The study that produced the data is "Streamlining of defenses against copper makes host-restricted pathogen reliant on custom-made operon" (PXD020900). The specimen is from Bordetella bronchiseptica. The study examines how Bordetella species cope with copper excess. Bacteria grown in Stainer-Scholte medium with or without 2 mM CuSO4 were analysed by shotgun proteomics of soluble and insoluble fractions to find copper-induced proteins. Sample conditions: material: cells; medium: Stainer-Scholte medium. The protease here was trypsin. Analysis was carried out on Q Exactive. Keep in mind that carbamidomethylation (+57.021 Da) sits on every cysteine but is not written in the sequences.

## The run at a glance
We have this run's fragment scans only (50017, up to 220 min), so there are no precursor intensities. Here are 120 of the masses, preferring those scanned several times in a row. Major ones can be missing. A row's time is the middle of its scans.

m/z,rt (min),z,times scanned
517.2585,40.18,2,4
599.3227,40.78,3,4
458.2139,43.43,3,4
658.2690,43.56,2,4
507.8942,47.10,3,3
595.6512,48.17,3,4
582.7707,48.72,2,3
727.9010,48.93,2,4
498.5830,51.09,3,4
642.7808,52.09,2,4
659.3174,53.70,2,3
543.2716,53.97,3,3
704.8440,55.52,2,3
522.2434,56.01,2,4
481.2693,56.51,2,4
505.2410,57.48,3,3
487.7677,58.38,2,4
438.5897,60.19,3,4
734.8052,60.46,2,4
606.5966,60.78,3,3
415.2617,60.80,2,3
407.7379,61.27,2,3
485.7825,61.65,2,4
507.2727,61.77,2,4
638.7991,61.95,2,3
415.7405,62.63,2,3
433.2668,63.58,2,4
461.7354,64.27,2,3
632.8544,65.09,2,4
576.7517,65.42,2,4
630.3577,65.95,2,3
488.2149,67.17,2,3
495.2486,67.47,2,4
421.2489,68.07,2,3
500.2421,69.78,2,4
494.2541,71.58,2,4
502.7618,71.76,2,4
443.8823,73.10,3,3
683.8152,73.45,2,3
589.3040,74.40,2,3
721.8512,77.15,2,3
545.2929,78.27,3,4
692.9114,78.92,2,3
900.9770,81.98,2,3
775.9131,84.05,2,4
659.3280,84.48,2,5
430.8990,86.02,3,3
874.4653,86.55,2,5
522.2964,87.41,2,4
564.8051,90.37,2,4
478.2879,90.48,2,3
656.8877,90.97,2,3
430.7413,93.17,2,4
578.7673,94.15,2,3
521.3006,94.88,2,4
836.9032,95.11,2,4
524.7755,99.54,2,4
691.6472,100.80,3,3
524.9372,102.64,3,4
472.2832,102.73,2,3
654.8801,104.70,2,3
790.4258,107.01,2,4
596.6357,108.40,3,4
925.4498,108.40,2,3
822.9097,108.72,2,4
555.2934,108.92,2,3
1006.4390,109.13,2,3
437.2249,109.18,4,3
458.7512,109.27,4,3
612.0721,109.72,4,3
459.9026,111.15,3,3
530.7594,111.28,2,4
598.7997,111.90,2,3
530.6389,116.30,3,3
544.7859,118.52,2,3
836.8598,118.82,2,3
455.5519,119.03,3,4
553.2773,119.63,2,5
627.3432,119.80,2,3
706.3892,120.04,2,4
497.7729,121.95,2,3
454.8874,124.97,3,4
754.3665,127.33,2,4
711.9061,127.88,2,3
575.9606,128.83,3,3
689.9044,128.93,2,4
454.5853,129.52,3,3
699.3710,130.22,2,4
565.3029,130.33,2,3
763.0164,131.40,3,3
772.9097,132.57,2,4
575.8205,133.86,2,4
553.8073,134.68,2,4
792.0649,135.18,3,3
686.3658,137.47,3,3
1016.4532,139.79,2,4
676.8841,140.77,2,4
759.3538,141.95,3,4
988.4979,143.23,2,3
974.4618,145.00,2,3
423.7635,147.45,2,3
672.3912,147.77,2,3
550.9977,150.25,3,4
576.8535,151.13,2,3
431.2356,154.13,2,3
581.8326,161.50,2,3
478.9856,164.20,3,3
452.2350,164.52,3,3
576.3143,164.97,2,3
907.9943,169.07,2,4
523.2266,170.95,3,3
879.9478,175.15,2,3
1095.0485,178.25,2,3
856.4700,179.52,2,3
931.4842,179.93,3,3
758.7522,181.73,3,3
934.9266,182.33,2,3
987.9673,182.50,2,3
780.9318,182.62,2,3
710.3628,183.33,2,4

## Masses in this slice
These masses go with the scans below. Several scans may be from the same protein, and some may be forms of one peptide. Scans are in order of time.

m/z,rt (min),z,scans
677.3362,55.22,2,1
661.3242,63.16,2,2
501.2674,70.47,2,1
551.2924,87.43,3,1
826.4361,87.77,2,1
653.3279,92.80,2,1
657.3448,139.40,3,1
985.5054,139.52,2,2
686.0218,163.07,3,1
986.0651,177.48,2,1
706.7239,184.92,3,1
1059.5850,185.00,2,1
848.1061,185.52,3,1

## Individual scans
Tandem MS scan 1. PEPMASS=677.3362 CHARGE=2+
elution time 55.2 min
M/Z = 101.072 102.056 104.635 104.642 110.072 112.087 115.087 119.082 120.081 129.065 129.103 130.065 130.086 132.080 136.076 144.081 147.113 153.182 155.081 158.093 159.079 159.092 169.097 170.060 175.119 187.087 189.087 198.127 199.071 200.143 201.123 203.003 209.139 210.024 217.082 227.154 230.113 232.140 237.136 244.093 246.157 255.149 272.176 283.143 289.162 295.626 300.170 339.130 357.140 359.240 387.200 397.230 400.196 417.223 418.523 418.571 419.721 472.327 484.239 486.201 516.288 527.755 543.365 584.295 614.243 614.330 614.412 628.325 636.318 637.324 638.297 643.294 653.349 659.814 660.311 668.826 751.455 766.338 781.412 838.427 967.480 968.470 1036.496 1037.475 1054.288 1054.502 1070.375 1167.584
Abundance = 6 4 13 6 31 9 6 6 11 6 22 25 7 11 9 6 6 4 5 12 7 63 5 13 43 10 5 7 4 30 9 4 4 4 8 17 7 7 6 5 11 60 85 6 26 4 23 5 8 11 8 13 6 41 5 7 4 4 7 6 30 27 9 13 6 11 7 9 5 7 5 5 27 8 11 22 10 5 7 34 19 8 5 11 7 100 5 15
Labelled peaks:
y1	175.119
y2	232.140
y3	289.162
y4	417.223
y5	516.288
y6	653.349
y7	781.412
y8	838.427
y8++	419.721
y9	967.480
y9++	484.239
y10	1054.502
y10++	527.755
y11	1167.584
y11++	584.295
b2	300.170
b3	387.200
y1-NH3	158.093
y4-NH3	400.196
y6-NH3	636.318
y10-H2O	1036.496
y10-NH3	1037.475
a2	272.176
precursor-NH3++	668.826
int. SE-CO	189.087
int. SE-H2O	199.071
int. LS	201.123
int. HV-CO	209.139
int. SE	217.082
int. HV	237.136
imm(Q)	101.072
imm(E)	102.056
imm(H)	110.072
imm(R-NH3)	112.087
imm(W)	159.092
First choice: WLSEGQHVQGGR
Match probability: 99%
From: Signal recognition particle protein (ffh, A0ABR4R9G1)

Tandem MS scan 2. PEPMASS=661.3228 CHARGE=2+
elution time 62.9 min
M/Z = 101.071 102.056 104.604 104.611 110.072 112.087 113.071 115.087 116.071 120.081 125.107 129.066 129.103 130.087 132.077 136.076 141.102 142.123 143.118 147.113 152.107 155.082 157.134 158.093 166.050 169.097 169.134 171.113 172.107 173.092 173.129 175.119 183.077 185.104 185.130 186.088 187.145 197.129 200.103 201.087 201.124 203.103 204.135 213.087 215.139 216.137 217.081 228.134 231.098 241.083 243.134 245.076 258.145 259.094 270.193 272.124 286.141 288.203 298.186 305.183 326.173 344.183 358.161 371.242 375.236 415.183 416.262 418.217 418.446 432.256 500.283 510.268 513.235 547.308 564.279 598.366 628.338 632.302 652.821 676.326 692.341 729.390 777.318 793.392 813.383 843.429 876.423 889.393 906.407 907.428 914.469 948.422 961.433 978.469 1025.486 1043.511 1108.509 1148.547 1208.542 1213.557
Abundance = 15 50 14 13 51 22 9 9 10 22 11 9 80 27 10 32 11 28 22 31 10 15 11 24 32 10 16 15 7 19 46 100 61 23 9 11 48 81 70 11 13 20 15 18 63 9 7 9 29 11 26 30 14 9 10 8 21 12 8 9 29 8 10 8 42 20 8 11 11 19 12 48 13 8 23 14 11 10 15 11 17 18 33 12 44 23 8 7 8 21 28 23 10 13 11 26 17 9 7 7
Labelled peaks:
y1	175.119
y2	288.203
y4	564.279
y5	692.341
y6	793.392
y7	907.428
y8	978.469
b2	215.139
b3	344.183
y1-NH3	158.093
y2-H2O	270.193
y3-CH4SO	371.242
y3-NH3	418.217
y4-CH4SO	500.283
y5-CH4SO	628.338
y6-CH4SO	729.390
y7-CH4SO	843.429
y8-CH4SO	914.469
y8-NH3	961.433
y9-CH4SO	1043.511
b2-H2O	197.129
b3-H2O	326.173
a2	187.145
imm(Q)	101.071
imm(E)	102.056
imm(R-NH3)	112.087
First choice: LTEANTQEM[Oxidation]LR
Match probability: 99%
From: Signal recognition particle protein (ffh, A0ABR4R9G1)

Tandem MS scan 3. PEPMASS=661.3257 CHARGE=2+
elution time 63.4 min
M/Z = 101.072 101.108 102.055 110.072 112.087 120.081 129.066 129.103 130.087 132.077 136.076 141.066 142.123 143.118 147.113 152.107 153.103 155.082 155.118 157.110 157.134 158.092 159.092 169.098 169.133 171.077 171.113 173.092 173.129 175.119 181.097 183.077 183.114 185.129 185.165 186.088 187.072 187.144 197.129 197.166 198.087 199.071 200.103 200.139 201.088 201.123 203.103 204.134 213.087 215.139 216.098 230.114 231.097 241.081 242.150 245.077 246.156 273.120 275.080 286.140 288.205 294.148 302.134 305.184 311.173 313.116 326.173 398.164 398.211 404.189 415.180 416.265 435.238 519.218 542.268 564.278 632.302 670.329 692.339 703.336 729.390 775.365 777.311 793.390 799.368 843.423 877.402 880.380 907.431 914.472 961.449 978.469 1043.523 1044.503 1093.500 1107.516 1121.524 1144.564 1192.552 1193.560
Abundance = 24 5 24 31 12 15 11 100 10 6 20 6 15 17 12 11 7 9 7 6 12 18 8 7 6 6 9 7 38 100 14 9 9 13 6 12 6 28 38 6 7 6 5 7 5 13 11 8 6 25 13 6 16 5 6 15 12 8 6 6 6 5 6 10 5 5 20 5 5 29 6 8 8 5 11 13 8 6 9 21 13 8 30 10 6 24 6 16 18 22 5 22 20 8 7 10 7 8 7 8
The same precursor as scan 2. Recurring here: scan 2's b2, y1, y2, y4, y5, y6, y7 and y8.
Labelled peaks:
y1	175.119
y2	288.205
y3	435.238
y4	564.278
y5	692.339
y6	793.390
y7	907.431
y8	978.469
y9	1107.516
b2	215.139
y1-H2O	157.110
y1-NH3	158.092
y6-CH4SO	729.390
y8-CH4SO	914.472
y8-NH3	961.449
y10-CH4SO	1144.564
b2-H2O	197.129
b3-H2O	326.173
a2	187.144
int. TEA	302.134
imm(Q)	101.072
imm(E)	102.055
imm(R-NH3)	112.087
First choice: LTEANTQEM[Oxidation]LR
Match probability: 99%
From: Signal recognition particle protein (ffh, A0ABR4R9G1)

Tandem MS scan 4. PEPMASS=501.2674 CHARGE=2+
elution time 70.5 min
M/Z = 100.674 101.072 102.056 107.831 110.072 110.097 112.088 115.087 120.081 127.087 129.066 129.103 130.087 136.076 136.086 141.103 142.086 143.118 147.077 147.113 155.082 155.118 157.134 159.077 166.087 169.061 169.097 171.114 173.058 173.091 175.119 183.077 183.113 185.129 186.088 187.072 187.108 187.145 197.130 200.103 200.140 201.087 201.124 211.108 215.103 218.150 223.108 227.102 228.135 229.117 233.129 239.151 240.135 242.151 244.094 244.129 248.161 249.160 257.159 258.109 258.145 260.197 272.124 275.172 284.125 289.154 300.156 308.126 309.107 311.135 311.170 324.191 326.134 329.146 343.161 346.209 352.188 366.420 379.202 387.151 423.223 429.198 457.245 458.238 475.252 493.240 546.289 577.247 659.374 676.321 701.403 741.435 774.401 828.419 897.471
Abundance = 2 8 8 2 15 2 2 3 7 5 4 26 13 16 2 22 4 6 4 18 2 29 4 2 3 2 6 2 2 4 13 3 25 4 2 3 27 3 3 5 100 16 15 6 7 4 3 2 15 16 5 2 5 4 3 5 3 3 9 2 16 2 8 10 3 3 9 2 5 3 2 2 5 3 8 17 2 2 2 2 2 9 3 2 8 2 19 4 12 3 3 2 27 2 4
Labelled peaks:
y1	147.113
y2	275.172
y3	346.209
y4	475.252
y5	546.289
y6	659.374
y7	774.401
b2	228.135
b3	343.161
y1-H2O	129.103
y1-NH3	130.087
y2-H2O	257.159
y2-NH3	258.145
y4-H2O	457.245
b2-NH3	211.108
b3-NH3	326.134
a2	200.140
int. AEA	272.124
int. DIA	300.156
int. EAQ-H2O	311.135
int. EAQ	329.146
int. DIAE	429.198
imm(Q)	101.072
imm(E)	102.056
First choice: NIDIAEAQK
Match probability: 99%
From: Signal recognition particle protein (ffh, A0ABR4R9G1)

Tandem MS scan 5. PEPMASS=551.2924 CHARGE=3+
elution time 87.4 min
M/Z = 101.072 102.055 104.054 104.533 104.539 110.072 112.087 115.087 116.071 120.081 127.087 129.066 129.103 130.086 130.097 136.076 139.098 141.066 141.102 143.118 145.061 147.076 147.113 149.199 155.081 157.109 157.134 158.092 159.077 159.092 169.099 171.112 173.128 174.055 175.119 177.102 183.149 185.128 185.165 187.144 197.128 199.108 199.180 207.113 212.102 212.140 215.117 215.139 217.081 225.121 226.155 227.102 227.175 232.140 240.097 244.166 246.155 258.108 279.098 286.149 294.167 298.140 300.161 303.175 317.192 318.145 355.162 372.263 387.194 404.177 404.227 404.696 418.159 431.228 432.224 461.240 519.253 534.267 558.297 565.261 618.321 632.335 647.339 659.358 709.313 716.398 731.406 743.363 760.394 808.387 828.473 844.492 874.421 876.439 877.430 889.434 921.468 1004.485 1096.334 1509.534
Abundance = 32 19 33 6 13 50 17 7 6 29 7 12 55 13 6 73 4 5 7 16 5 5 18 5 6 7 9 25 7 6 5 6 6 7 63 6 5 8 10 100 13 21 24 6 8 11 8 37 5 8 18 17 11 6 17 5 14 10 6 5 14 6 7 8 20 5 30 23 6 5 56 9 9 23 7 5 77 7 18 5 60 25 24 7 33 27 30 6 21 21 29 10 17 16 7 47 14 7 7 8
Labelled peaks:
y1	175.119
y2	232.140
y3	303.175
y4	404.227
y5	519.253
y6	618.321
y7	731.406
y8	844.492
b2	294.167
b3	431.228
b5	709.313
b5++	355.162
b6	808.387
b6++	404.696
b7	921.468
b7++	461.240
y1-H2O	157.109
y1-NH3	158.092
y2-NH3	215.117
y3-NH3	286.149
y4-NH3	387.194
b3-H2O++	207.113
imm(H)	110.072
imm(R-NH3)	112.087
imm(Y)	136.076
First choice: RHHYDVLIVDTAGR
Match probability: 99%
From: Signal recognition particle protein (ffh, A0ABR4R9G1)
Likely co-fragmented peptide: TLEQLSDAAR, charge 2, m/z 552.29; its peaks: b2 215.139, y2 246.155, y3 317.192, y4 432.224, y6 632.335, y7 760.394, y8 889.434

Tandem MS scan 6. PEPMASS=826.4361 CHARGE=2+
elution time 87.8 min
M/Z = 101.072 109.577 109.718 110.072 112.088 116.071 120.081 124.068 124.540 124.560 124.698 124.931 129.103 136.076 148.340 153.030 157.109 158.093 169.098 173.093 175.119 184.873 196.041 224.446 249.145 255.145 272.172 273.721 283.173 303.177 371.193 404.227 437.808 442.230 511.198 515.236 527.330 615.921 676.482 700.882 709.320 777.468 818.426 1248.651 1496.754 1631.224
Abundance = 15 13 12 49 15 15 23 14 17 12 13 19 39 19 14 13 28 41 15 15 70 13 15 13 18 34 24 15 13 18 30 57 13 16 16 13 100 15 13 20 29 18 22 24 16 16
The same neutral mass as scan 5, in a different charge state and at about the same time. Recurring here: scan 5's b5, y1, y3 and y4.
Labelled peaks:
y1	175.119
y3	303.177
y4	404.227
b5	709.320
b10	1248.651
y1-H2O	157.109
y1-NH3	158.093
imm(H)	110.072
imm(R-NH3)	112.088
imm(Y)	136.076
First choice: RHHYDVLIVDTAGR
Match probability: 90%
From: Signal recognition particle protein (ffh, A0ABR4R9G1)

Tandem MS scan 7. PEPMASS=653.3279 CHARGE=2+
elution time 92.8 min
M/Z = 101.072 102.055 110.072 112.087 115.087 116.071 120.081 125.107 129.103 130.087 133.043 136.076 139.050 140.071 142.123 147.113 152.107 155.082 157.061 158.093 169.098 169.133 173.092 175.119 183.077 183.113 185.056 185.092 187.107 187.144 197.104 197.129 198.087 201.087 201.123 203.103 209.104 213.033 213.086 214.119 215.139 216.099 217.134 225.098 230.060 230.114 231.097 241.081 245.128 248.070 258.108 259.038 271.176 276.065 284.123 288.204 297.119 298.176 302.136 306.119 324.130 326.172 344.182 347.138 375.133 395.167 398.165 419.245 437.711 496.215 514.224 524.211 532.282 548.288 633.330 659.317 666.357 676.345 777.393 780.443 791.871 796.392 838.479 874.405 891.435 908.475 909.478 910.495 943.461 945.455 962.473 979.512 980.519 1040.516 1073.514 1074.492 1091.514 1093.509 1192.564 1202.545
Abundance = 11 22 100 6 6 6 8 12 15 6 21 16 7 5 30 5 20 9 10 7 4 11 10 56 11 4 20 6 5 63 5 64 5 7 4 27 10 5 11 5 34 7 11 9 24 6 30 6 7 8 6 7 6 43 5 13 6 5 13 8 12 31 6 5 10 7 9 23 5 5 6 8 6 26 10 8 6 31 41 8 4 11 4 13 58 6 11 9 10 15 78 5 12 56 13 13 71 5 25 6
Relative to scan 2, the neutral mass is about 15.99 Da lighter. Shared peaks include scan 2's b2, b3, y1 and y2. Moved by the same mass: that scan's y4 to 548.288, y5 to 676.345, y6 to 777.393, y7 to 891.435, y8 to 962.473.
Labelled peaks:
y1	175.119
y2	288.204
y3	419.245
y4	548.288
y5	676.345
y6	777.393
y7	891.435
y8	962.473
y9	1091.514
y10	1192.564
b2	215.139
b3	344.182
y1-NH3	158.093
y2-NH3	271.176
y5-NH3	659.317
y7-NH3	874.405
y7-NH3++	437.711
y8-NH3	945.455
y9-H2O	1073.514
y9-NH3	1074.492
b2-H2O	197.129
b3-H2O	326.172
a2	187.144
int. EA-CO	173.092
int. EA-H2O	183.077
int. NT-H2O	198.087
int. EA	201.087
int. TE-CO	203.103
int. TE-H2O	213.086
int. NT	216.099
int. TQ	230.114
int. TE	231.097
int. QE	258.108
int. TEA-H2O	284.123
int. TEA	302.136
imm(Q)	101.072
imm(E)	102.055
imm(R-NH3)	112.087
First choice: LTEANTQEMLR
Match probability: 99%
From: Signal recognition particle protein (ffh, A0ABR4R9G1)
Likely co-fragmented peptide: CDVTSESHPFYTGAQTR, charge 3, m/z 652.62; its peaks: b2 276.065, b3 375.133, y5 532.282, y6 633.330, y7 796.392, y8 943.461, y9 1040.516

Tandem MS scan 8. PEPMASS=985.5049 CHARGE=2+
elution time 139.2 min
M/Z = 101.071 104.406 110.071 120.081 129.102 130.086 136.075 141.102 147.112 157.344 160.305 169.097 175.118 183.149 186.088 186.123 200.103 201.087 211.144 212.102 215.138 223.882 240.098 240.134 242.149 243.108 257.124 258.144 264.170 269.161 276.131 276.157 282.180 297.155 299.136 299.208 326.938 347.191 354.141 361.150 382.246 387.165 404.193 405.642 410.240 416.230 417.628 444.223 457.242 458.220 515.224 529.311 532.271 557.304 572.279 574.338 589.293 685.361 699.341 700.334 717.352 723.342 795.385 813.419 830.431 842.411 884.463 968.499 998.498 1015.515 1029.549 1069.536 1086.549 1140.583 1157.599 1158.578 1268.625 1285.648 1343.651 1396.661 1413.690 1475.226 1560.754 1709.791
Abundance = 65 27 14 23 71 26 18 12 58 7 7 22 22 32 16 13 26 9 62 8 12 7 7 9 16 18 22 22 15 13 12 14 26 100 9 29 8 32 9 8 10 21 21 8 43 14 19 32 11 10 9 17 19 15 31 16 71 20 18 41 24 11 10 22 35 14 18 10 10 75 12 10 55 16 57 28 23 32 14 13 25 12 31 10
Labelled peaks:
y1	147.112
y2	276.157
y3	347.191
y5	532.271
y6	589.293
y7	717.352
y8	830.431
y10	1015.515
y11	1086.549
y12	1157.599
y13	1285.648
y14	1413.690
y15	1560.754
b2	211.144
b3	282.180
b4	410.240
b5	557.304
b6	685.361
b7	813.419
b8	884.463
b11	1140.583
y1-H2O	129.102
y1-NH3	130.086
y2-H2O	258.144
y4-H2O	457.242
y4-NH3	458.220
y7-H2O	699.341
y7-NH3	700.334
y10-NH3	998.498
y11-NH3	1069.536
y13-NH3	1268.625
y14-NH3	1396.661
b3-H2O	264.170
a2	183.149
a4	382.246
a5	529.311
int. PA-CO	141.102
int. PA	169.097
int. GQ	186.088
int. AQ	200.103
int. AE	201.087
int. QL	242.149
int. QGG	243.108
int. QQ	257.124
int. PAQ	297.155
int. QFQ	404.193
int. PAQF	444.223
int. PAQFQ	572.279
imm(Q)	101.071
imm(F)	120.081
First choice: LPAQFQQAAGQLQGGQAEK
Match probability: 99%
From: Signal recognition particle protein (ffh, A0ABR4R9G1)

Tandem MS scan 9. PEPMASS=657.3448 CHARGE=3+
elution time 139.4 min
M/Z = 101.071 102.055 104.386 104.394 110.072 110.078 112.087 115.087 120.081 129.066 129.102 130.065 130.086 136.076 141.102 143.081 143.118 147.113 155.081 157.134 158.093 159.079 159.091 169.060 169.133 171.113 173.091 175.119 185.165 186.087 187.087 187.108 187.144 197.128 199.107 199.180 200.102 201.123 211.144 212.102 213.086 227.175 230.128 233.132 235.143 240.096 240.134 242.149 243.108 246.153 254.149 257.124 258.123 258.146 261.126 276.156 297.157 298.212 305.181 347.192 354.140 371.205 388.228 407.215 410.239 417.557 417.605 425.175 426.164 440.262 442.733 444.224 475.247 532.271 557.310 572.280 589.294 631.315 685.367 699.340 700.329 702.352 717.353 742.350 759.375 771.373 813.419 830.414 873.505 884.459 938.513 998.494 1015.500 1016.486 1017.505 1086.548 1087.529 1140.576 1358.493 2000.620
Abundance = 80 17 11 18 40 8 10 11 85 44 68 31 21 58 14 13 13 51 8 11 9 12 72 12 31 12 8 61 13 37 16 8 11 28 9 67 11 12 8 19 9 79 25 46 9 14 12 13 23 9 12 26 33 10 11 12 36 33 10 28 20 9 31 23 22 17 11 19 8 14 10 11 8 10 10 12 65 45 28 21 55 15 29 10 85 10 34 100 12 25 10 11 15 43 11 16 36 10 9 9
Same neutral mass as scan 8, in a different charge state and at about the same time. The peaks in common include that scan's b11, y1, y2, y3, y5, y6, y7 and y11.
Labelled peaks:
y1	147.113
y2	276.156
y3	347.192
y4	475.247
y5	532.271
y6	589.294
y7	717.353
y11	1086.548
b2	211.144
b4	410.239
b5	557.310
b6	685.367
b7	813.419
b8	884.459
b11	1140.576
y1-H2O	129.102
y1-NH3	130.086
y2-H2O	258.146
y5-NH3++	258.123
y7-H2O	699.340
y7-NH3	700.329
y10-NH3	998.494
int. AAG	200.102
int. QGG	243.108
int. AGQ	257.124
int. PAQ	297.157
int. PAQF	444.224
int. PAQFQ	572.280
imm(Q)	101.071
imm(E)	102.055
imm(F)	120.081
First choice: LPAQFQQAAGQLQGGQAEK
Match probability: 99%
From: Signal recognition particle protein (ffh, A0ABR4R9G1)
Likely co-fragmented peptide: LLAWAGAGADAAAR, charge 2, m/z 657.35; its peaks: y1 175.119, b2 227.175, y2 246.153, b3 298.212, y4 388.228, y7 631.315, y8 702.352, y9 759.375, y10 830.414, y11 1016.486, y12 1087.529

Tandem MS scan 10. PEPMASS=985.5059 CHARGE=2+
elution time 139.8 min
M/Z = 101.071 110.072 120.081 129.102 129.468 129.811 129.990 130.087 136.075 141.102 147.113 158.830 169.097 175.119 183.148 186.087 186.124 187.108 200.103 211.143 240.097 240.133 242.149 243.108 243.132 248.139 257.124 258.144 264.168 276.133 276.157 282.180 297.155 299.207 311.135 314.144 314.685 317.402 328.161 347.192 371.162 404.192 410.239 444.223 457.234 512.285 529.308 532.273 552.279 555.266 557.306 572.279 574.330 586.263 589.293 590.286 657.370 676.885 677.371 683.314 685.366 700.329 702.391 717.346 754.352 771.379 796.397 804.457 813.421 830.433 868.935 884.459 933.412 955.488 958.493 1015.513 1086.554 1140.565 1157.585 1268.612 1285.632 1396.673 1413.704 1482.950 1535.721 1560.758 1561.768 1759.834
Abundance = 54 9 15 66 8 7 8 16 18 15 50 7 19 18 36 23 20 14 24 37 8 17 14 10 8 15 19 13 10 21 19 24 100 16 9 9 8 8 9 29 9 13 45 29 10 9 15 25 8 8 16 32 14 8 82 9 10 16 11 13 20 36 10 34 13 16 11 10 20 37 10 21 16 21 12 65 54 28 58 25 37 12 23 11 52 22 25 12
Same precursor as scan 8. Recurring here: scan 8's y7, y8, y10, y11, y12, y13, y14 and y15.
Labelled peaks:
y1	147.113
y2	276.157
y3	347.192
y5	532.273
y6	589.293
y7	717.346
y8	830.433
y9	958.493
y10	1015.513
y11	1086.554
y12	1157.585
y13	1285.632
y14	1413.704
y15	1560.758
b2	211.143
b3	282.180
b4	410.239
b5	557.306
b6	685.366
b7	813.421
b8	884.459
b9	955.488
b11	1140.565
y1-H2O	129.102
y1-NH3	130.087
y2-H2O	258.144
y4-H2O	457.234
y7-NH3	700.329
y13-NH3	1268.612
y14-NH3	1396.673
b3-H2O	264.168
b7-NH3	796.397
a2	183.148
a5	529.308
a6	657.370
int. PA-CO	141.102
int. PA	169.097
int. GQ	186.087
int. AQ	200.103
int. QL	242.149
int. QGG	243.108
int. QF-CO	248.139
int. QQ	257.124
int. QF	276.133
int. PAQ	297.155
int. GGQA	314.144
int. QQA	328.161
int. QFQ	404.192
int. PAQF	444.223
int. PAQFQ	572.279
imm(Q)	101.071
imm(F)	120.081
y15 13C	1561.768
First choice: LPAQFQQAAGQLQGGQAEK
Match probability: 99%
From: Signal recognition particle protein (ffh, A0ABR4R9G1)

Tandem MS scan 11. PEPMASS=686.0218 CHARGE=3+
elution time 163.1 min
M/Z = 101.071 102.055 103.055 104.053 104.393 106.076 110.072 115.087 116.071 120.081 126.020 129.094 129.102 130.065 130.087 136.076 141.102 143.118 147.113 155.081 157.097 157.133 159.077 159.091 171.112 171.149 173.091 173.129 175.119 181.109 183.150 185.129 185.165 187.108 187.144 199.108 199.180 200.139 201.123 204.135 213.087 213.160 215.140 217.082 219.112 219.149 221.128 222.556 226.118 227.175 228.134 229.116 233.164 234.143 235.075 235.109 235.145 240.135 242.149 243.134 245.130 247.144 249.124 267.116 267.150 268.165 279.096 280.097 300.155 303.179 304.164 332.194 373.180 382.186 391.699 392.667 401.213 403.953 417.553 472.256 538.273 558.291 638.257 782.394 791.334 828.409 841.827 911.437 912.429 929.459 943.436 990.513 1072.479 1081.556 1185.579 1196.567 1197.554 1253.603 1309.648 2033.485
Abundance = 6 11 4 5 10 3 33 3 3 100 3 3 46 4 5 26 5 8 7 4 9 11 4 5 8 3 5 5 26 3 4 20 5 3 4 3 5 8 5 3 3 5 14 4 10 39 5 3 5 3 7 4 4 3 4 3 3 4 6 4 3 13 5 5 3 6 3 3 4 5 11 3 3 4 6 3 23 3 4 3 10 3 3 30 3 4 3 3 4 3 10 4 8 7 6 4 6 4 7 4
Labelled peaks:
y1	175.119
y3	401.213
y4	538.273
y6	782.394
y6++	391.699
y7	911.437
y10	1196.567
y11	1309.648
b2	247.144
b3	304.164
b5-H2O	472.256
a2	219.149
int. VG-CO	129.102
int. GL-CO	143.118
int. VG	157.097
int. GL	171.112
int. VS	187.108
int. LD-CO	201.123
int. LE-CO	215.140
int. SE	217.082
int. LD	229.116
int. LE	243.134
int. PF	245.130
int. GLE	300.155
int. PFH	382.186
imm(E)	102.055
imm(H)	110.072
imm(F)	120.081
First choice: FVGVSEKLDGLEPFHPER
Match probability: 99%
From: Signal recognition particle protein (ffh, A0ABR4R9G1)

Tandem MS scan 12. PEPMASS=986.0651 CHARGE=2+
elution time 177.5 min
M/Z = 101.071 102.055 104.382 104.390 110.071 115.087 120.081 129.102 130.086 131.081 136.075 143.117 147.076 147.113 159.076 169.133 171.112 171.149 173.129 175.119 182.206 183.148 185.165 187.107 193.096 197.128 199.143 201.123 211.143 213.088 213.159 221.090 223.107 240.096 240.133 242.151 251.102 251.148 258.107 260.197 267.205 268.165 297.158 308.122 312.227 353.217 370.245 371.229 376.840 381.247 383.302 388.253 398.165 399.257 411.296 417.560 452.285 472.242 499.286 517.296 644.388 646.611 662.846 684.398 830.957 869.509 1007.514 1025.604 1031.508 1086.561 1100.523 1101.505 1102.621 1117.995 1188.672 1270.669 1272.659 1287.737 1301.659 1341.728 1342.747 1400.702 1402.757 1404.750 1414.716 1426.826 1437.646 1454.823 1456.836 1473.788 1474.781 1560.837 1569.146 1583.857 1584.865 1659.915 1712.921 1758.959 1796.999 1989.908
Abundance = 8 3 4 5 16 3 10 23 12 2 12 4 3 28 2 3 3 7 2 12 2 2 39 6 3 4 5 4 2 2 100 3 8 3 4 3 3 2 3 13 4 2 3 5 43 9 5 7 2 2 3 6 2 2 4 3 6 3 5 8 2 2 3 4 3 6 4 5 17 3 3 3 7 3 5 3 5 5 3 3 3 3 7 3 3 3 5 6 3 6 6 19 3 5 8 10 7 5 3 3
Labelled peaks:
y1	147.113
y2	260.197
y3	388.253
y4	517.296
y8	869.509
y9	1025.604
y10	1188.672
y11	1287.737
y12	1402.757
y13	1473.788
y14	1560.837
y15	1659.915
y16	1758.959
b2	213.159
b3	312.227
b4	411.296
b7	684.398
b10	1102.621
b13	1341.728
b14	1454.823
b15	1583.857
y1-H2O	129.102
y1-NH3	130.086
y3-H2O	370.245
y3-NH3	371.229
y4-H2O	499.286
a2	185.165
a4	383.302
int. SA-CO	131.081
int. SA	159.076
int. VV-CO	171.149
int. VS	187.107
int. VV	199.143
int. EQ-H2O	240.096
int. PAA	240.133
int. QL	242.151
int. EQ	258.107
int. PAAI	353.217
int. LVVS	399.257
imm(Q)	101.071
imm(E)	102.055
imm(Y)	136.075
y13 13C	1474.781
b15 13C	1584.865
First choice: VLVVSADVYRPAAIEQLK
Match probability: 99%
From: Signal recognition particle protein (ffh, A0ABR4R9G1)

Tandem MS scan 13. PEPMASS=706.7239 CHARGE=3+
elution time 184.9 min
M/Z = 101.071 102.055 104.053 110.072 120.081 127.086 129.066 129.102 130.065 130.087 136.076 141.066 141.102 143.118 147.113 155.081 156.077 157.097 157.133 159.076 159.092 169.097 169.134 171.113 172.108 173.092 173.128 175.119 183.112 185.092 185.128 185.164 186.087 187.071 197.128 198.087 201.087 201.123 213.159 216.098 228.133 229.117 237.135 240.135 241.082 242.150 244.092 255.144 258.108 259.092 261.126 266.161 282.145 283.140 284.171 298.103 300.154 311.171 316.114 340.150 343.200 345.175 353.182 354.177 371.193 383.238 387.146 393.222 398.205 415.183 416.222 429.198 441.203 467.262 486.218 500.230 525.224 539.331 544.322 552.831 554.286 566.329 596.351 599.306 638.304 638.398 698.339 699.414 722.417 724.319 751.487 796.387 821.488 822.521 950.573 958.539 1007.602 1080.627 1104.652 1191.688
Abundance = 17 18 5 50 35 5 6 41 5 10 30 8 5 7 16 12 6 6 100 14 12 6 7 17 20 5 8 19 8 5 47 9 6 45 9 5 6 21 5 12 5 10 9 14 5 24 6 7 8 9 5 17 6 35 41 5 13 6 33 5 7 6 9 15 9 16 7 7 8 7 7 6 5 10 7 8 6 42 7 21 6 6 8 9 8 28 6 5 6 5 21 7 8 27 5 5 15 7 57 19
Labelled peaks:
y1	147.113
y2	284.171
y3	383.238
y5	539.331
y6	638.398
y7	751.487
y8	822.521
y9	950.573
y10	1007.602
y11	1104.652
y11++	552.831
y12	1191.688
y12++	596.351
b2	185.128
b3	242.150
b4	371.193
b5	500.230
b6	599.306
y1-H2O	129.102
y1-NH3	130.087
y2-H2O	266.161
y11-NH3++	544.322
b4-H2O	353.182
b9-H2O	796.387
a2	157.133
a4	343.200
int. PG-CO	127.086
int. AG	129.066
int. LG-CO	143.118
int. PG	155.081
int. VG	157.097
int. GE-CO	159.076
int. LG	171.113
int. SL-CO	173.128
int. SL-H2O	183.112
int. SP	185.092
int. LV-CO	185.164
int. GQ	186.087
int. GE	187.071
int. AGS-H2O	198.087
int. SL	201.123
int. LV	213.159
int. AGS	216.098
int. VAG	228.133
int. EV	229.117
int. VH	237.135
int. EE-H2O	241.082
int. EE	259.092
int. LGE-H2O	282.145
int. PGQ	283.140
int. GEE-H2O	298.103
int. LGE	300.154
int. GEE	316.114
int. GSLS	345.175
int. PGQA	354.177
int. GVVH	393.222
int. GEEV	415.183
int. LGEE	429.198
int. PGQAL	467.262
int. PGQALV	566.329
imm(Q)	101.071
imm(E)	102.055
imm(H)	110.072
First choice: ALGEEVAGSLSPGQALVGVVHK
Match probability: 99%
From: Signal recognition particle protein (ffh, A0ABR4R9G1)

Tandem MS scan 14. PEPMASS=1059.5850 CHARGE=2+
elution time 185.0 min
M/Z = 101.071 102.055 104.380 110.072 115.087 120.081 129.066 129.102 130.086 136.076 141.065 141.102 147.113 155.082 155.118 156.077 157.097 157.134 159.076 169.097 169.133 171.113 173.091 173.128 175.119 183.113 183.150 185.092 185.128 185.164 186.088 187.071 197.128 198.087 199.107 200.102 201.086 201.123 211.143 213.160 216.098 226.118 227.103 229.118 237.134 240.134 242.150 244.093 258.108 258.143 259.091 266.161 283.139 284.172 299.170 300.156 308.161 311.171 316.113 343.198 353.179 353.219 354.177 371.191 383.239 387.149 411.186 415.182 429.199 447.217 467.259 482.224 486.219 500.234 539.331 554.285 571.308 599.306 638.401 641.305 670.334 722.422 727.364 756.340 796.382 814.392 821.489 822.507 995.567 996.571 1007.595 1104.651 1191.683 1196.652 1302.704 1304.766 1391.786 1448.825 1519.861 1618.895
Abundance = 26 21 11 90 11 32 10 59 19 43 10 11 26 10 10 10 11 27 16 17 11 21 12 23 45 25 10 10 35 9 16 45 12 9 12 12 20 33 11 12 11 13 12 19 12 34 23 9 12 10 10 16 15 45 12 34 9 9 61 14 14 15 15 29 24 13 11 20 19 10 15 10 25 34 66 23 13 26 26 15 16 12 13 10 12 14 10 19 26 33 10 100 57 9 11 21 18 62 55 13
Same neutral mass as scan 13, at another charge and at about the same time. Recurring here: that scan's y2, y3, y5, y6, y8, y10, y11 and y12.
Labelled peaks:
y1	147.113
y2	284.172
y3	383.239
y5	539.331
y6	638.401
y8	822.507
y10	1007.595
y11	1104.651
y12	1191.683
y13	1304.766
y14	1391.786
y15	1448.825
y16	1519.861
b2	185.128
b3	242.150
b4	371.191
b5	500.234
b6	599.306
b7	670.334
b8	727.364
b9	814.392
y1-H2O	129.102
y1-NH3	130.086
y2-H2O	266.161
b4-H2O	353.179
b5-H2O	482.224
b9-H2O	796.382
a2	157.134
a4	343.198
a6	571.308
int. AG	129.066
int. PG	155.082
int. VG	157.097
int. GE-CO	159.076
int. LG	171.113
int. SL-CO	173.128
int. SL-H2O	183.113
int. SP	185.092
int. LV-CO	185.164
int. GQ	186.088
int. GE	187.071
int. AGS-H2O	198.087
int. QA	200.102
int. SL	201.123
int. LV	213.160
int. AGS	216.098
int. EV	229.118
int. VH	237.134
int. GSL-H2O	240.134
int. GSL	258.143
int. EE	259.091
int. PGQ	283.139
int. LGE	300.156
int. GEE	316.113
int. PGQA	354.177
int. GEEV	415.182
int. LGEE	429.199
int. PGQAL	467.259
imm(Q)	101.071
imm(E)	102.055
imm(H)	110.072
First choice: ALGEEVAGSLSPGQALVGVVHK
Match probability: 99%
From: Signal recognition particle protein (ffh, A0ABR4R9G1)

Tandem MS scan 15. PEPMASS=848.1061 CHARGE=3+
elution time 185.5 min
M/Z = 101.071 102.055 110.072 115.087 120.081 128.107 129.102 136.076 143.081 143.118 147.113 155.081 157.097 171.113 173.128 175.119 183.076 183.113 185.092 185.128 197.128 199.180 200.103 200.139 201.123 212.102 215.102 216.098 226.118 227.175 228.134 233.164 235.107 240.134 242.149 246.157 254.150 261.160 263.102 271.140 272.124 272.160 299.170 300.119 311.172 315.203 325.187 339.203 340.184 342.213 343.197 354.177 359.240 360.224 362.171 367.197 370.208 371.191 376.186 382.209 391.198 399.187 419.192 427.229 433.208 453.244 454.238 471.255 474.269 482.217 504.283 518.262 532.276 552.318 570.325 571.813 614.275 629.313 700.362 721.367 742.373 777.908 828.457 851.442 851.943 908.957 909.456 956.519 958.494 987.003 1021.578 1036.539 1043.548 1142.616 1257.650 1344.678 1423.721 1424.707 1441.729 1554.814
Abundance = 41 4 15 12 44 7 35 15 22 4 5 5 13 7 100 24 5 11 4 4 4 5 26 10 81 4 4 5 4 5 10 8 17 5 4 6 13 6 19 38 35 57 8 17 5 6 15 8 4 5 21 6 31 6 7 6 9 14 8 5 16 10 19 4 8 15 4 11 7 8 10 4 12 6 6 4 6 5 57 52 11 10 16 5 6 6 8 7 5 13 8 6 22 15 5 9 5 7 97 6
Labelled peaks:
y1	175.119
y2	246.157
y3	359.240
y4	474.269
y6	700.362
y7	828.457
y8	956.519
y9	1043.548
y10	1142.616
y10++	571.813
y11	1257.650
y12	1344.678
y13	1441.729
y13++	721.367
y14	1554.814
y14++	777.908
y15++	851.442
y16++	908.957
y17++	958.494
y18++	987.003
y19++	1036.539
b2	201.123
b3	272.160
b4	343.197
b5	471.255
b6	570.325
y3-NH3	342.213
y13-H2O	1423.721
y13-NH3	1424.707
b2-H2O	183.113
b3-H2O	254.150
b4-H2O	325.187
b5-H2O	453.244
b6-H2O	552.318
a2	173.128
a4	315.203
int. AA-CO	115.087
int. VG-CO	129.102
int. AA	143.081
int. VA-CO	143.118
int. VG	157.097
int. VA	171.113
int. PS	185.092
int. IA	185.128
int. AQ	200.103
int. QV-CO	200.139
int. VD	215.102
int. SQ	216.098
int. QV	228.134
int. FL-CO	233.164
int. DF-CO	235.107
int. VAA	242.149
int. FL	261.160
int. DF	263.102
int. AAQ	271.140
int. GVD	272.124
int. AQV	299.170
int. PSD	300.119
int. VDF	362.171
int. VAAQ	370.208
int. VGVD	371.191
int. DFL	376.186
int. PSDV	399.187
int. GVDF	419.192
int. PSDVSQ	614.275
imm(Q)	101.071
imm(E)	102.055
imm(F)	120.081
y15++ 13C	851.943
y16++ 13C	909.456
First choice: TVAAQVGVDFLPSDVSQKPEDIAR
Match probability: 99%
From: Signal recognition particle protein (ffh, A0ABR4R9G1)

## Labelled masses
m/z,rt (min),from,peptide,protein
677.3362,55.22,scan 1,WLSEGQHVQGGR,ffh
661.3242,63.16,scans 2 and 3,LTEANTQEM[Oxidation]LR,ffh
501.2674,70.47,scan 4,NIDIAEAQK,ffh
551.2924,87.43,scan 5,RHHYDVLIVDTAGR,ffh
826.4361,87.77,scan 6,RHHYDVLIVDTAGR,ffh
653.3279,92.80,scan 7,LTEANTQEMLR,ffh
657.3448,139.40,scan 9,LPAQFQQAAGQLQGGQAEK,ffh
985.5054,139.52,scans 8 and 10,LPAQFQQAAGQLQGGQAEK,ffh
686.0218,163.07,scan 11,FVGVSEKLDGLEPFHPER,ffh
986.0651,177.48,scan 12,VLVVSADVYRPAAIEQLK,ffh
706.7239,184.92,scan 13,ALGEEVAGSLSPGQALVGVVHK,ffh
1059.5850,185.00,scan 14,ALGEEVAGSLSPGQALVGVVHK,ffh
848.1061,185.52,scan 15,TVAAQVGVDFLPSDVSQKPEDIAR,ffh

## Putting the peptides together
- Scans 1, 2, 3, 4, 5, 6, 7, 8, 9, 10, 11, 12, 13, 14 and 15: 9 peptides of Signal recognition particle protein (ffh, A0ABR4R9G1). These scans cover residues 22-32, 59-80, 127-138, 145-186, 194-207, 285-302, 323-331 and 367-385 of its 469 residues.